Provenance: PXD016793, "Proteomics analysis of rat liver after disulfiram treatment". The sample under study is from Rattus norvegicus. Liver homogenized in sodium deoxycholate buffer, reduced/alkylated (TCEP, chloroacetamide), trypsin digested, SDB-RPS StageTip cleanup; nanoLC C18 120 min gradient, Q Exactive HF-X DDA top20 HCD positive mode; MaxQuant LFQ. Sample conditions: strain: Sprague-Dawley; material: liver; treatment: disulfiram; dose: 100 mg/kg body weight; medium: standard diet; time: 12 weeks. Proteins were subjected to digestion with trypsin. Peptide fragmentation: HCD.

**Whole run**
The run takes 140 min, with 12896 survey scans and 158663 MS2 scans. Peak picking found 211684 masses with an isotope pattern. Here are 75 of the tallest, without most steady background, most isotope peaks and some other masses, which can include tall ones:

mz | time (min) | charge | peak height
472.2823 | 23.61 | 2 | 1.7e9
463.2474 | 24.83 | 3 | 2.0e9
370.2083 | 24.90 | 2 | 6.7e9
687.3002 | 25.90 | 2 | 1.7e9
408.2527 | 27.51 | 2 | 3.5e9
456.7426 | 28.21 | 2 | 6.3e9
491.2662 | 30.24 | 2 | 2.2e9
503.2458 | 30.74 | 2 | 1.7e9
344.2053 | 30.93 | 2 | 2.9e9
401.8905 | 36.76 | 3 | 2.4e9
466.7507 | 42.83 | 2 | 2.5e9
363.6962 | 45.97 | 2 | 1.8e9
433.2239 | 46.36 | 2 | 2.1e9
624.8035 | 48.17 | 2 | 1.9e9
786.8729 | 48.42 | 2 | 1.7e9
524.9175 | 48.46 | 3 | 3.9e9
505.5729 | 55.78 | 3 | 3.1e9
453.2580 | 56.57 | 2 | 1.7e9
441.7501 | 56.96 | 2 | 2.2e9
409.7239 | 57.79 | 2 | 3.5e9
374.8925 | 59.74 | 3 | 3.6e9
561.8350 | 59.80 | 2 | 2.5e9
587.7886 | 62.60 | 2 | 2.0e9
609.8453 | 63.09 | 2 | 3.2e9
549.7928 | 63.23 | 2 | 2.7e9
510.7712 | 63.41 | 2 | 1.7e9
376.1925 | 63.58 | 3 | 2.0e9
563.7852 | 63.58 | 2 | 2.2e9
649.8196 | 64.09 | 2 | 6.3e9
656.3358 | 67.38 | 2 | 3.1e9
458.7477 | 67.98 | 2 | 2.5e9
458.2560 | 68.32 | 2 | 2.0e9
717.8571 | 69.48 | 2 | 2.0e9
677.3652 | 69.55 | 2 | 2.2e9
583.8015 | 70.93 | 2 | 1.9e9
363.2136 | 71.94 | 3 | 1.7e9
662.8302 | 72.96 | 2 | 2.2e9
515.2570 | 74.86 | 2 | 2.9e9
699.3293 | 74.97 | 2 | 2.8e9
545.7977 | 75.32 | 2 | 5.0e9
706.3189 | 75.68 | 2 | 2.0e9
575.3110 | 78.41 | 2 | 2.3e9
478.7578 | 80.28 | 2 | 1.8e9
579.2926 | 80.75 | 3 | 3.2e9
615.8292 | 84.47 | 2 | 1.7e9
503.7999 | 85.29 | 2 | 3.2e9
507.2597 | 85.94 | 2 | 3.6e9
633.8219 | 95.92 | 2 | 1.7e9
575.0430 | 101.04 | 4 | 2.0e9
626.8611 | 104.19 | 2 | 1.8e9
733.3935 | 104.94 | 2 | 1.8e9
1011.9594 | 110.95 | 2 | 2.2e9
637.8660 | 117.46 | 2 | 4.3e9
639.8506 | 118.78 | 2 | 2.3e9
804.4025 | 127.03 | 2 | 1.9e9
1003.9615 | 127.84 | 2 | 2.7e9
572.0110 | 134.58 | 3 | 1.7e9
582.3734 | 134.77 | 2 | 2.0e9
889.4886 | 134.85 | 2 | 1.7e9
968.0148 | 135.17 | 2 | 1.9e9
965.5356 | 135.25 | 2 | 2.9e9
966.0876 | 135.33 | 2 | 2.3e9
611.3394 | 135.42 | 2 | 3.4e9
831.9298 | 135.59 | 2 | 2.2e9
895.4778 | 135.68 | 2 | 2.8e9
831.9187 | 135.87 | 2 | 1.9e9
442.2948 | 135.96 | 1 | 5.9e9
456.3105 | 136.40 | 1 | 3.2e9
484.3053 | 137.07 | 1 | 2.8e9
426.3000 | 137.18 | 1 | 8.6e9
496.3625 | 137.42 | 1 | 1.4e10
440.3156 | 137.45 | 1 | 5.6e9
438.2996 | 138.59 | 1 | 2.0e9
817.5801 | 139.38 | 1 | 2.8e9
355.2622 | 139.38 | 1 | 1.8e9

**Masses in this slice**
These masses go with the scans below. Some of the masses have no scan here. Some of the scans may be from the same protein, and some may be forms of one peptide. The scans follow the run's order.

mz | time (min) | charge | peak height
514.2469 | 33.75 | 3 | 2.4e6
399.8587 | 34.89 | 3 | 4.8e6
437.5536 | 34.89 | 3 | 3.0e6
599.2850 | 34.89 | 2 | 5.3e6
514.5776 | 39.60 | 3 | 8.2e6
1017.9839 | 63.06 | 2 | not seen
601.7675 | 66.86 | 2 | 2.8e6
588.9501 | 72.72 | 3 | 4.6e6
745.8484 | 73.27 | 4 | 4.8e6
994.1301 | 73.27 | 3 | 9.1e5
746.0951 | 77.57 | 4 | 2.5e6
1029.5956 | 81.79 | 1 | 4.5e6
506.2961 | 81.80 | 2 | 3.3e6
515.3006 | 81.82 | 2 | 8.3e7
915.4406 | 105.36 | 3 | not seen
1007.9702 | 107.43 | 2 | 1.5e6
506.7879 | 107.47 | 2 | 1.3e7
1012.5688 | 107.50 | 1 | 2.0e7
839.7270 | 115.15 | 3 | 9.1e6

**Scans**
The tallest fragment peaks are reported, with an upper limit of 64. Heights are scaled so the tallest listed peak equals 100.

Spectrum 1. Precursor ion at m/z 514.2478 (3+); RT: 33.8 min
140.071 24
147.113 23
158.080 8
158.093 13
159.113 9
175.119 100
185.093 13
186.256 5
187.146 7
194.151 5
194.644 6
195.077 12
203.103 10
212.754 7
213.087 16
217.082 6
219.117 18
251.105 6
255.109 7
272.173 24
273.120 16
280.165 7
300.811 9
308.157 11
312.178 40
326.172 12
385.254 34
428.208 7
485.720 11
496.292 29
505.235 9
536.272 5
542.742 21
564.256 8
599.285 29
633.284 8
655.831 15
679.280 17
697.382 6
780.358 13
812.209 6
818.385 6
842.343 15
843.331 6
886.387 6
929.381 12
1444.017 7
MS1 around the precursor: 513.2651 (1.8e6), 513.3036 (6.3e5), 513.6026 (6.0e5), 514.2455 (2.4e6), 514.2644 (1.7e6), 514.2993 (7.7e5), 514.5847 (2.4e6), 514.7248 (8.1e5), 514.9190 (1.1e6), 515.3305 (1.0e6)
Assignment: ETILNDREEEHR
Posterior probability: 0.99
Interpreted peaks: 158.093 = y1-NH3 | 175.119 = y1 | 203.103 = a2 | 213.087 = b2-H2O | 312.178 = y2 | 326.172 = b3-H2O | 428.208 = y6++ | 485.720 = y7++ | 542.742 = y8++ | 599.285 = y9++ | 655.831 = y10++
Apparently also in the isolation window: VSYDAASC[Carbamidomethyl]R/2 at m/z 514.73, with 564.256 = y5 | 679.280 = y6 | 842.343 = y7 | 929.381 = y8

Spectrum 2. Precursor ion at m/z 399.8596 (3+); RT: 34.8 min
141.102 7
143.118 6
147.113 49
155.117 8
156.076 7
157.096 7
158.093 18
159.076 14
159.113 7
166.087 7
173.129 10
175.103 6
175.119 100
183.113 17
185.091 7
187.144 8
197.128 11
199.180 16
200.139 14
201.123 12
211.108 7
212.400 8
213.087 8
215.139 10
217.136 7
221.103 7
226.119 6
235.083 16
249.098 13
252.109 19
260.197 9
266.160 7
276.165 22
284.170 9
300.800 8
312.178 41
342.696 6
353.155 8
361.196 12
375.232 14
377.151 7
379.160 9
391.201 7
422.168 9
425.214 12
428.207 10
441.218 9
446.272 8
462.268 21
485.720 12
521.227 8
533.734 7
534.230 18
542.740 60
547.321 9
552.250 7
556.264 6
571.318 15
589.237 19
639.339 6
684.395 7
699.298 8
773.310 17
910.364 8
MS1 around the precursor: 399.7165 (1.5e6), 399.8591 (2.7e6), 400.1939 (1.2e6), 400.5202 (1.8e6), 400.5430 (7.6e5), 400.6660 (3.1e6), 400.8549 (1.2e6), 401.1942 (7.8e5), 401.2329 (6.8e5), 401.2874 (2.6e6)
Against scan 1, this peptide measures about 343.16 Da lighter. Recurring here: that scan's y1, y2, y6++, y7++ and y8++.
Assignment: LNDREEEHR
Posterior probability: 0.99
Interpreted peaks: 158.093 = y1-NH3 | 175.119 = y1 | 200.139 = a2 | 211.108 = b2-NH3 | 312.178 = y2 | 428.207 = y6++ | 441.218 = y3 | 485.720 = y7++ | 533.734 = y8-H2O++ | 534.230 = y8-NH3++ | 542.740 = y8++ | 552.250 = y4-H2O | 699.298 = y5

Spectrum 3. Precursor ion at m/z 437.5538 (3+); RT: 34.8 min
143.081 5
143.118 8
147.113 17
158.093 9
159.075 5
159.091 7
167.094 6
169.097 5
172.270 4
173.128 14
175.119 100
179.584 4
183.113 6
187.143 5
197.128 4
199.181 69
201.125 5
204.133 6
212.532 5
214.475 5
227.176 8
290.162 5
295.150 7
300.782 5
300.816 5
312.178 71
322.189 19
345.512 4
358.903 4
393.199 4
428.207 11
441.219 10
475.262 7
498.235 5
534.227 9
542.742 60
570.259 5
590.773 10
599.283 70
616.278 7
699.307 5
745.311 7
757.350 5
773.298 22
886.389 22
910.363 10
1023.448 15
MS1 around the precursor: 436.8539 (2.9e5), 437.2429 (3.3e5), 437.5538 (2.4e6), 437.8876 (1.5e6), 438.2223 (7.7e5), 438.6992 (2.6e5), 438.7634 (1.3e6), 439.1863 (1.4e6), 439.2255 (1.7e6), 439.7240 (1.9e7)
Against scan 2, this peptide measures about 113.08 Da heavier. The two peak together, so the shorter may have broken off the longer in the ion source. Recurring here: scan 2's y1, y2, y3, y5, y6++ and y8++.
Assignment: ILNDREEEHR
Posterior probability: 0.99
Interpreted peaks: 158.093 = y1-NH3 | 175.119 = y1 | 199.181 = a2 | 227.176 = b2 | 295.150 = y2-NH3 | 312.178 = y2 | 428.207 = y6++ | 441.219 = y3 | 534.227 = y8-NH3++ | 542.742 = y8++ | 570.259 = y4 | 590.773 = y9-NH3++ | 599.283 = y9++ | 699.307 = y5

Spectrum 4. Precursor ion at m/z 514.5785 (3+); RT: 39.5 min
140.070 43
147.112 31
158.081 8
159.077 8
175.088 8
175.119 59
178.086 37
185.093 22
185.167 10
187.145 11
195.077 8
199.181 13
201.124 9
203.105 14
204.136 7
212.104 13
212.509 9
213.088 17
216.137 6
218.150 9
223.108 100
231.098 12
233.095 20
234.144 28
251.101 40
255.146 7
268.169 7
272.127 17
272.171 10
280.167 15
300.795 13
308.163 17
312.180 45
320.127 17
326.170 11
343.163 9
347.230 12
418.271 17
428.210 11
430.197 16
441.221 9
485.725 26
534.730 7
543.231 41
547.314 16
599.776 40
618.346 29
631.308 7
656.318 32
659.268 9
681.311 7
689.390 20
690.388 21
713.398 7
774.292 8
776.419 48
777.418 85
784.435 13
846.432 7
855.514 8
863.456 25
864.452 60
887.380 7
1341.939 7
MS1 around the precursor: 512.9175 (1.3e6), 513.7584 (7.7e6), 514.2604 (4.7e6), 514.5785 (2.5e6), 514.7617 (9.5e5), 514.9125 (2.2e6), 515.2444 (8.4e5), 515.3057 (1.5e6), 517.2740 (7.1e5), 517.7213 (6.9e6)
Compared with scan 1, the neutral mass is about 0.99 Da heavier. Recurring here: that scan's y1, y2, y6++ and y7++. Shifted by that mass, divided by the ion's charge: scan 1's y8++ to 543.231, y9++ to 599.776, y10++ to 656.318.
Assignment: ETILN[Deamidated]DREEEHR
Posterior probability: 0.99
Interpreted peaks: 175.119 = y1 | 203.105 = a2 | 213.088 = b2-H2O | 231.098 = b2 | 312.180 = y2 | 326.170 = b3-H2O | 428.210 = y6++ | 441.221 = y3 | 485.725 = y7++ | 543.231 = y8++ | 599.776 = y9++ | 656.318 = y10++

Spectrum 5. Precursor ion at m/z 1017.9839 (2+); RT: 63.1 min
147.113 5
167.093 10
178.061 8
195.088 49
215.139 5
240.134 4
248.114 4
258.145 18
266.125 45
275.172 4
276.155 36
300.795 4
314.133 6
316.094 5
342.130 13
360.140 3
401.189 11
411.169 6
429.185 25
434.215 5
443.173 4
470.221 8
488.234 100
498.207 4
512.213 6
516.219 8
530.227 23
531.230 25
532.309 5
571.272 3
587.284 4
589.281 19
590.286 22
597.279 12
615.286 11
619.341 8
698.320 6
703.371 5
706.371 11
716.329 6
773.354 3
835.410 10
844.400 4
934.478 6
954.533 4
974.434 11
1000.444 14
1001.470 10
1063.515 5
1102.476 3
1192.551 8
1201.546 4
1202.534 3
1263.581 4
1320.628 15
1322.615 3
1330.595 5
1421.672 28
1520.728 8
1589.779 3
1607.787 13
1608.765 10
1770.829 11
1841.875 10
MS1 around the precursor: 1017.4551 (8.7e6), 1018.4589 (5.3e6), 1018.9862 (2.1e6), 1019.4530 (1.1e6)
Assignment: VKEQETQEEERLMEEK
Posterior probability: 0.80
Next best: none of these (confidence 0.20)
Interpreted peaks: 147.113 = y1 | 258.145 = y2-H2O | 276.155 = y2 | 597.279 = b5-NH3 | 934.478 = y7 | 1063.515 = y8 | 1192.551 = y9 | 1320.628 = y10 | 1421.672 = y11

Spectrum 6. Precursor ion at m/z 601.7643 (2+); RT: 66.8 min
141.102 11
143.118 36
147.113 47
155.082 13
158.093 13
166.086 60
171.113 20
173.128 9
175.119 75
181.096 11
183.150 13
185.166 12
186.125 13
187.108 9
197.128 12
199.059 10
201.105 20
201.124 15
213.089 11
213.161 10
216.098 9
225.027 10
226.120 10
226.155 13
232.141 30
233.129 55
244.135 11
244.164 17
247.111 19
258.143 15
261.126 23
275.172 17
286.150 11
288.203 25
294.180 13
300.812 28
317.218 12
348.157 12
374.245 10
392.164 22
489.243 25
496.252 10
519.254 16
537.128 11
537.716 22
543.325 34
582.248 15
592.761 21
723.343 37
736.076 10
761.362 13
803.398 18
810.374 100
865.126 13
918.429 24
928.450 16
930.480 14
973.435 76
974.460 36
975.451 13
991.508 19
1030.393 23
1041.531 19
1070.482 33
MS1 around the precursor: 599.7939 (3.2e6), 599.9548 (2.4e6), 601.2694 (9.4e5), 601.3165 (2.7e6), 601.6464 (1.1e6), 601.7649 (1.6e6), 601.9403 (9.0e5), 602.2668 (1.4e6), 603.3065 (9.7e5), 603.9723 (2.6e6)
Assignment: MPYSGFSAEGR with an M+1 precursor
Posterior probability: 0.90
Interpreted peaks: 158.093 = y1-NH3 | 175.119 = y1 | 201.105 = a2 | 232.141 = y2 | 348.157 = internal PYS | 392.164 = b3 | 519.254 = y5 | 592.761 = precursor-NH3++ | 723.343 = y7 | 810.374 = y8 | 973.435 = y9 | 1070.482 = y10

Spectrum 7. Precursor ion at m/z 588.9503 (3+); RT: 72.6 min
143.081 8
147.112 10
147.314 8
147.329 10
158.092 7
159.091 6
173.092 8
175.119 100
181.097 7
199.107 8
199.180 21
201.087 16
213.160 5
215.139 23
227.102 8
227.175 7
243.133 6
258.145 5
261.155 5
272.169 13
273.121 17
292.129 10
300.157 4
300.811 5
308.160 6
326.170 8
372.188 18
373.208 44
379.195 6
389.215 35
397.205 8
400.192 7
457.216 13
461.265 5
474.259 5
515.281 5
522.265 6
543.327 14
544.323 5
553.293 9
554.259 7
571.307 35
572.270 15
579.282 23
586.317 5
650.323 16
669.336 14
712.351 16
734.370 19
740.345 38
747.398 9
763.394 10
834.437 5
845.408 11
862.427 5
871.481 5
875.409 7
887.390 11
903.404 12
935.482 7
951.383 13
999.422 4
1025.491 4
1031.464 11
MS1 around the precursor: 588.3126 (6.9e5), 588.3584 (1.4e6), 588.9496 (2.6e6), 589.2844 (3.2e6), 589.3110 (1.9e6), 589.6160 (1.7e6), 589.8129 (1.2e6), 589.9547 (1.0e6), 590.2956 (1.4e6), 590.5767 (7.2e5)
Assignment: ARGDGPWYQYPTPEK
Posterior probability: 0.99
Interpreted peaks: 147.112 = y1 | 159.091 = immonium W | 258.145 = y2-H2O | 373.208 = y3 | 400.192 = b4 | 457.216 = b5 | 474.259 = y4 | 553.293 = y5-H2O | 554.259 = b6 | 571.307 = y5 | 712.351 = a7 | 734.370 = y6 | 740.345 = b7 | 845.408 = y7-NH3 | 862.427 = y7 | 875.409 = a8 | 903.404 = b8 | 1025.491 = y8 | 1031.464 = b9

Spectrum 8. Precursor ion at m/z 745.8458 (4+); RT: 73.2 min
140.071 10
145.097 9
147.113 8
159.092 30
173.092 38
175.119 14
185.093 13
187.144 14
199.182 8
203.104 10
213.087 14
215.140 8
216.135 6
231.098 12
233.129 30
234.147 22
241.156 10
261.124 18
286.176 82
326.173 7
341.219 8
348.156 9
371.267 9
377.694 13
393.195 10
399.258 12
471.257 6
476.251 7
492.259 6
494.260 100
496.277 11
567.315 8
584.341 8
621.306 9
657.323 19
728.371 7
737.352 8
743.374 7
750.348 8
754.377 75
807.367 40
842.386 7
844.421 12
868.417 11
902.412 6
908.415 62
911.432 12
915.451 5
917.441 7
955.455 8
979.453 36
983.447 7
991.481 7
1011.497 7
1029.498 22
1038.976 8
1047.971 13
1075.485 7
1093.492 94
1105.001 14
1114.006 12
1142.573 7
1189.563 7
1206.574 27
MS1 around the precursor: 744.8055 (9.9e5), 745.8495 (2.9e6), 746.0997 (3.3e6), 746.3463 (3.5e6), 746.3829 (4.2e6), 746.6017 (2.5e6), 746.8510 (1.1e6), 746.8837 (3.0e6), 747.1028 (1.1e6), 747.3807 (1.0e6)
Assignment: ETILNDREEEHRESTWSNPYPYSK
Posterior probability: 0.90
Interpreted peaks: 147.113 = y1 | 159.092 = immonium W | 203.104 = a2 | 213.087 = b2-H2O | 216.135 = y2-H2O | 231.098 = b2 | 234.147 = y2 | 326.173 = b3-H2O | 341.219 = internal ILN | 348.156 = internal PYS | 377.694 = y6++ | 476.251 = y4-H2O | 494.260 = y4 | 657.323 = y5 | 737.352 = y6-NH3 | 754.377 = y6 | 868.417 = y7 | 911.432 = b15-H2O++ | 917.441 = y22+++ | 955.455 = y8 | 1047.971 = b17-H2O++ | 1105.001 = b18-H2O++ | 1114.006 = b18++
Apparently also in the isolation window: TALINATGEEVAM[Oxidation]R/2 at m/z 746.38, with 173.092 = b2 | 175.119 = y1 | 286.176 = b3 | 393.195 = y3 | 399.258 = b4 | 492.259 = y4 | 584.341 = b6 | 621.306 = y5 | 750.348 = y6 | 807.367 = y7 | 908.415 = y8 | 979.453 = y9 | 1093.492 = y10 | 1206.574 = y11

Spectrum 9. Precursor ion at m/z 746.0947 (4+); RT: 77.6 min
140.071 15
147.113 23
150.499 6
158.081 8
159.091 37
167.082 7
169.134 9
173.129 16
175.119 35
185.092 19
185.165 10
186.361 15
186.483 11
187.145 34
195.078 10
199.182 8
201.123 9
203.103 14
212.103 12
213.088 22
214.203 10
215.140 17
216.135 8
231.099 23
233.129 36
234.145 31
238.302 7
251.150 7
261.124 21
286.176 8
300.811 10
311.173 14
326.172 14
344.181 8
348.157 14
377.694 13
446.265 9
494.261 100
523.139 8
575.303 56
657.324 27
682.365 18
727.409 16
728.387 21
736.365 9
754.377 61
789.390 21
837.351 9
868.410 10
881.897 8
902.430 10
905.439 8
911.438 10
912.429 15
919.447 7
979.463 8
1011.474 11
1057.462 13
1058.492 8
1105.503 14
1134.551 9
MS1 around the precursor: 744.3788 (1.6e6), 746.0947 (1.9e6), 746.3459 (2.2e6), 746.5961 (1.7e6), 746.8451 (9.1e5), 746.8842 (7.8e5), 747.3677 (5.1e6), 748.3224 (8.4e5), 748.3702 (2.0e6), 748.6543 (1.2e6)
Relative to scan 8, this peptide measures about 1.00 Da heavier. The peaks in common include scan 8's b2, y1, y2, y4, y5, y6 and y6++.
Assignment: ETILN[Deamidated]DREEEHRESTWSNPYPYSK
Posterior probability: 0.70
Next best: ETILNDREEEHRESTWSN[Deamidated]PYPYSK (confidence 0.15); ETILNDREEEHRESTWSNPYPYSK with an M+1 precursor (confidence 0.05)
Either deamidation, or the instrument picked a heavier isotope.
Interpreted peaks for the leading candidate: 147.113 = y1 | 159.091 = immonium W | 187.145 = internal TI-CO | 203.103 = a2 | 212.103 = internal NP | 213.088 = b2-H2O | 215.140 = internal TI | 216.135 = y2-H2O | 231.099 = b2 | 233.129 = internal PY-CO | 234.145 = y2 | 261.124 = internal PY | 326.172 = b3-H2O | 344.181 = b3 | 348.157 = internal PYS | 377.694 = y6++ | 494.261 = y4 | 657.324 = y5 | 736.365 = y6-H2O | 754.377 = y6 | 1105.503 = b18-H2O++

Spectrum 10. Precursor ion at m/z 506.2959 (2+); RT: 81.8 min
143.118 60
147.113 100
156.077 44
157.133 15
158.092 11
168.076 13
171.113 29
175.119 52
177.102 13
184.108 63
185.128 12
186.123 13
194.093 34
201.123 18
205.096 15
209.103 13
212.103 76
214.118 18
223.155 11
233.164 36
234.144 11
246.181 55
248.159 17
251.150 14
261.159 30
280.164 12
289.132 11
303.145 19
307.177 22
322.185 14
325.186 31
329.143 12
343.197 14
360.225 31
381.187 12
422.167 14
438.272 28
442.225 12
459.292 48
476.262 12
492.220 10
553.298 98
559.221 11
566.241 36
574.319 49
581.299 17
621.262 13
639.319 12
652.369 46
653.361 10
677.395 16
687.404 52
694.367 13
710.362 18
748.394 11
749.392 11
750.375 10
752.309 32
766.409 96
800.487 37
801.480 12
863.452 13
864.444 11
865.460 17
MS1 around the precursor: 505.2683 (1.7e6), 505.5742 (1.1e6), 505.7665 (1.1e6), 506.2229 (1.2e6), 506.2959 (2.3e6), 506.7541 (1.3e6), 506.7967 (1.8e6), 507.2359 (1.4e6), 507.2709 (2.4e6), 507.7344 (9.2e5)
Assignment: QT[Dehydrated]ILDVNVK
Posterior probability: 0.90
Interpreted peaks: 147.113 = y1 | 184.108 = a2 | 186.123 = internal VN-CO | 194.093 = b2-H2O | 212.103 = b2 | 214.118 = internal VN | 246.181 = y2 | 307.177 = b3-H2O | 325.186 = b3 | 329.143 = internal DVN | 343.197 = y3-NH3 | 360.225 = y3 | 438.272 = b4 | 459.292 = y4 | 553.298 = b5 | 574.319 = y5 | 652.369 = b6 | 687.404 = y6 | 748.394 = b7-H2O | 766.409 = b7 | 800.487 = y7

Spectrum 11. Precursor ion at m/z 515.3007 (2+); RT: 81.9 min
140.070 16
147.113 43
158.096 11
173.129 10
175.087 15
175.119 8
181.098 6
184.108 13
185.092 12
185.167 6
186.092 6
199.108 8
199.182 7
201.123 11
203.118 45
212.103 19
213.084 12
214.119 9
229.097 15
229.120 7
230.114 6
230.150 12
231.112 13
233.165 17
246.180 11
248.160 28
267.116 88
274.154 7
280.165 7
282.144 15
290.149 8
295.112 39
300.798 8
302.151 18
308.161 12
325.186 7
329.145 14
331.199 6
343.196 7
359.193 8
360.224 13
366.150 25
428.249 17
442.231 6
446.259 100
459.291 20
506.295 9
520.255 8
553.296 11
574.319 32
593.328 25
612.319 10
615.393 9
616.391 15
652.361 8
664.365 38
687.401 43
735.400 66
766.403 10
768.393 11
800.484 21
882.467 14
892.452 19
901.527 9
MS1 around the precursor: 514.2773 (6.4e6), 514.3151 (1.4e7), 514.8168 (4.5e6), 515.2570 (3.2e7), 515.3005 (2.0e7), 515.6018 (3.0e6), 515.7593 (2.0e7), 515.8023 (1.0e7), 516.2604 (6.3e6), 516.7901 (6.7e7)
Relative to scan 10, this peptide measures about 18.01 Da heavier. The peaks in common include that scan's y1, y2, y3, y4, y5, y6 and y7. Shifted by that mass: that scan's b2 to 230.114, b3 to 343.196.
Assignment: QTILDVNVK
Posterior probability: 0.99
Interpreted peaks: 147.113 = y1 | 212.103 = b2-H2O | 213.084 = b2-NH3 | 230.114 = b2 | 230.150 = y4++ | 246.180 = y2 | 325.186 = b3-H2O | 329.145 = internal DVN | 343.196 = b3 | 360.224 = y3 | 442.231 = internal LDVN | 459.291 = y4 | 506.295 = precursor-H2O++ | 553.296 = b5-H2O | 574.319 = y5 | 652.361 = b6-H2O | 687.401 = y6 | 766.403 = b7-H2O | 800.484 = y7 | 901.527 = y8
Apparently also in the isolation window: M[Oxidation]FAAFPTTK/2 at m/z 515.26, with 248.160 = y2 | 295.112 = b2 | 366.150 = b3 | 446.259 = y4 | 593.328 = y5 | 664.365 = y6 | 735.400 = y7 | 882.467 = y8

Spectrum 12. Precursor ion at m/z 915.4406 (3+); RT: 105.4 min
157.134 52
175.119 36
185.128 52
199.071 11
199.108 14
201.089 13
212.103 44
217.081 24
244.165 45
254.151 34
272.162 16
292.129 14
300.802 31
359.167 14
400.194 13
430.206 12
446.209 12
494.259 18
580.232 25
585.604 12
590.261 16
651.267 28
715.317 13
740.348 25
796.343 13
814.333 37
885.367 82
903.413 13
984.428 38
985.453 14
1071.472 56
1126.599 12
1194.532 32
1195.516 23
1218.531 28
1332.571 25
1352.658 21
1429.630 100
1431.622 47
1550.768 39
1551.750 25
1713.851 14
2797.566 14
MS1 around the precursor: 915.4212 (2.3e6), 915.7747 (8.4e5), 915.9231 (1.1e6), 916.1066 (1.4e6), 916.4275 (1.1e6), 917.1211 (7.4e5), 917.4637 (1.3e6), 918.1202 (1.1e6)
Relative to scan 7, the neutral mass is about 979.47 Da heavier. Shared peaks include that scan's b4, b7 and b8. Moved by the same mass: scan 7's y1 to 1126.599 (y9 here), y3 to 1352.658 (y11 here), y5 to 1550.768 (y13 here), y6 to 1713.851 (y14 here).
Assignment: ARGDGPWYQYPTPEKEFIDYSPK
Posterior probability: 0.90
Interpreted peaks: 244.165 = y2 | 400.194 = b4 | 494.259 = y4 | 740.348 = b7 | 903.413 = b8 | 1126.599 = y9 | 1194.532 = b10 | 1352.658 = y11 | 1550.768 = y13 | 1713.851 = y14

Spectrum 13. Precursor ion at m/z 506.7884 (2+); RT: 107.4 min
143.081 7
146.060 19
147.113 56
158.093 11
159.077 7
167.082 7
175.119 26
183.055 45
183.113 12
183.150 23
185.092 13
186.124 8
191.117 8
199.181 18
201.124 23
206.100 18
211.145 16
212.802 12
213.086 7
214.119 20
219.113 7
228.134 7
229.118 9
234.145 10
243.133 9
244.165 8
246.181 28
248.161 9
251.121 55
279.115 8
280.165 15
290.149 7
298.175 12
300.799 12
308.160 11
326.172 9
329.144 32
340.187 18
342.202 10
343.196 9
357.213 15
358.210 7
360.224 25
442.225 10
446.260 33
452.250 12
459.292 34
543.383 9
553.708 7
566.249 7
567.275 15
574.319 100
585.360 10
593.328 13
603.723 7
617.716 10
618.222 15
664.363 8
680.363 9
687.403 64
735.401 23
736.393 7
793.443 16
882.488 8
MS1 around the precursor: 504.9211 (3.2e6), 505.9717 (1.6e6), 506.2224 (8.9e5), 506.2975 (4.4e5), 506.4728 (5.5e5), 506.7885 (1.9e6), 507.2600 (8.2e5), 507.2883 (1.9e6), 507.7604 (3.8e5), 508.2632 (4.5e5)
Relative to scan 11, this peptide measures about 17.02 Da lighter. Shared peaks include scan 11's y1, y2, y3, y4, y5 and y6. Moved by the same mass: scan 11's b2 to 213.086, b3 to 326.172.
Assignment: [Gln->pyro-Glu]-QTILDVNVK
Posterior probability: 0.99
Interpreted peaks: 147.113 = y1 | 185.092 = a2 | 213.086 = b2 | 246.181 = y2 | 298.175 = a3 | 308.160 = b3-H2O | 326.172 = b3 | 329.144 = internal DVN | 342.202 = internal ILD | 343.196 = y3-NH3 | 360.224 = y3 | 459.292 = y4 | 574.319 = y5 | 687.403 = y6
Apparently also in the isolation window: MFAAFPTTK/2 at m/z 507.26, with 248.161 = y2 | 279.115 = b2 | 446.260 = y4 | 593.328 = y5 | 664.363 = y6 | 735.401 = y7

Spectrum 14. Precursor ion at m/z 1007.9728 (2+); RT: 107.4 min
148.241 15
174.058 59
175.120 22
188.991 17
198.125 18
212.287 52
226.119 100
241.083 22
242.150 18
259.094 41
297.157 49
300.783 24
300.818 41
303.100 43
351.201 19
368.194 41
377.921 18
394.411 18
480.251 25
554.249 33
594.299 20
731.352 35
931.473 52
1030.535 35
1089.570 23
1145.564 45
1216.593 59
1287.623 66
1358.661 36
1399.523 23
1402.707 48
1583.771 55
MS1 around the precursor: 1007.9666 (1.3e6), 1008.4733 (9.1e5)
Assignment: [Acetyl]-MEEPQAAADVSLHNFSAR
Posterior probability: 0.99
Interpreted peaks: 174.058 = b1 | 175.120 = y1 | 226.119 = internal PQ | 303.100 = b2 | 480.251 = y4 | 554.249 = internal PQAAAD | 594.299 = y5 | 731.352 = y6 | 931.473 = y8 | 1030.535 = y9 | 1145.564 = y10 | 1216.593 = y11 | 1287.623 = y12 | 1358.661 = y13 | 1583.771 = y15

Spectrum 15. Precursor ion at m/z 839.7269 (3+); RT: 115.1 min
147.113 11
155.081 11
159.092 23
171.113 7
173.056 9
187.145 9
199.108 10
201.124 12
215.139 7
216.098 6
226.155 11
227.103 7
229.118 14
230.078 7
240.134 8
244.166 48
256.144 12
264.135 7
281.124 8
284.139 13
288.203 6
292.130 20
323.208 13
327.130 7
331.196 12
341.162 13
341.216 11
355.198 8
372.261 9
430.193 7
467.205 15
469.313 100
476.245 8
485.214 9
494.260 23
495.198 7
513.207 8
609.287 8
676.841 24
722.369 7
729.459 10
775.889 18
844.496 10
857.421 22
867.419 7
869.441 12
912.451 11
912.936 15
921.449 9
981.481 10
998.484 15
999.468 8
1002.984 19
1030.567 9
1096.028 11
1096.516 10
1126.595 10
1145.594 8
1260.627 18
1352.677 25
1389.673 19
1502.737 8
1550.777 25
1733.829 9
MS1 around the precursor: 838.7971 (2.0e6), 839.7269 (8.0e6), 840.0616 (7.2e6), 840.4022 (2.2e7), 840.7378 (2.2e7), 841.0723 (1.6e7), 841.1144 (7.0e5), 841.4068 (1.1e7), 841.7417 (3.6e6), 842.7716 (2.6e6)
Compared with scan 12, this peptide measures about 227.14 Da lighter. The peaks in common include scan 12's y2, y4, y11 and y13. Shifted by that mass: that scan's b4 to 173.056 (b2 here), b7 to 513.207 (b5 here).
Assignment: GDGPWYQYPTPEKEFIDYSPK
Posterior probability: 0.99
Interpreted peaks: 147.113 = y1 | 155.081 = internal GP | 159.092 = immonium W | 171.113 = internal PT-CO | 173.056 = b2 | 199.108 = internal PT | 201.124 = internal ID-CO | 226.155 = y2-H2O | 227.103 = internal PE | 229.118 = internal ID | 230.078 = b3 | 244.166 = y2 | 256.144 = internal PW-CO | 264.135 = internal YQ-CO | 284.139 = internal PW | 292.130 = internal YQ | 327.130 = b4 | 331.196 = y3 | 341.162 = internal GPW | 355.198 = internal PEK | 476.245 = y4-H2O | 485.214 = a5 | 494.260 = y4 | 495.198 = b5-H2O | 513.207 = b5 | 609.287 = y5 | 676.841 = y11++ | 722.369 = y6 | 775.889 = y13++ | 857.421 = y14++ | 869.441 = y7 | 912.451 = y15-H2O++ | 912.936 = y15-NH3++ | 921.449 = y15++ | 998.484 = y8 | 1002.984 = y16++ | 1096.028 = y17++ | 1352.677 = y11 | 1550.777 = y13

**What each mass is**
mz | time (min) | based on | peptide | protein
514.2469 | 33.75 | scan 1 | ETILNDREEEHR | Hsd3b5
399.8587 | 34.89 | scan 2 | LNDREEEHR | Hsd3b5
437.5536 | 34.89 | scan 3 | ILNDREEEHR | Hsd3b5
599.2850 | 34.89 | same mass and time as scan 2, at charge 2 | LNDREEEHR | Hsd3b5
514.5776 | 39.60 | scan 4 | ETILN[Deamidated]DREEEHR | Hsd3b5
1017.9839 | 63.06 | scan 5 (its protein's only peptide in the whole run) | VKEQETQEEERLMEEK (uncertain) | Tnrc6c, if the peptide is right (rests on one peptide)
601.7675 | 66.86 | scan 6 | MPYSGFSAEGR with an M+1 precursor | Abraxas2
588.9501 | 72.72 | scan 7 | ARGDGPWYQYPTPEK | Ndufb5
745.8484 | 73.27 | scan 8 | ETILNDREEEHRESTWSNPYPYSK | Hsd3b5
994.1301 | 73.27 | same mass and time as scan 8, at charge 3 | ETILNDREEEHRESTWSNPYPYSK | Hsd3b5
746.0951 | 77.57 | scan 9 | ETILN[Deamidated]DREEEHRESTWSNPYPYSK (uncertain) | Hsd3b5
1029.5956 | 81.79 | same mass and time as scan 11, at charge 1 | QTILDVNVK | Hsd3b5
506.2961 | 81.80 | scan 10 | QT[Dehydrated]ILDVNVK | Hsd3b5
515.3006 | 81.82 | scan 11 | QTILDVNVK | Hsd3b5
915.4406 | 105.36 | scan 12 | ARGDGPWYQYPTPEKEFIDYSPK | Ndufb5
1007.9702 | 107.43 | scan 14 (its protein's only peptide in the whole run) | [Acetyl]-MEEPQAAADVSLHNFSAR | RCG44200, isoform CRA_a (A6J7G3) (rests on one peptide)
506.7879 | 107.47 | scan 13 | [Gln->pyro-Glu]-QTILDVNVK | Hsd3b5
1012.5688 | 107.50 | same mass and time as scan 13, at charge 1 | [Gln->pyro-Glu]-QTILDVNVK | Hsd3b5
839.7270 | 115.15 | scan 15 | GDGPWYQYPTPEKEFIDYSPK | Ndufb5

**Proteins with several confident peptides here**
- Scans 1, 2, 3, 4, 8, 9, 10, 11 and 13: 5 peptides of NADPH-dependent 3-keto-steroid reductase Hsd3b5 (Hsd3b5, P27364). These scans cover residues 95-103 and 136-159 of its 373 residues.
- Scans 7, 12 and 15: 3 peptides of NADH dehydrogenase [ubiquinone] 1 beta subcomplex subunit 5, mitochondrial (Ndufb5, D4A565). These scans cover residues 204-226 of its 231 residues.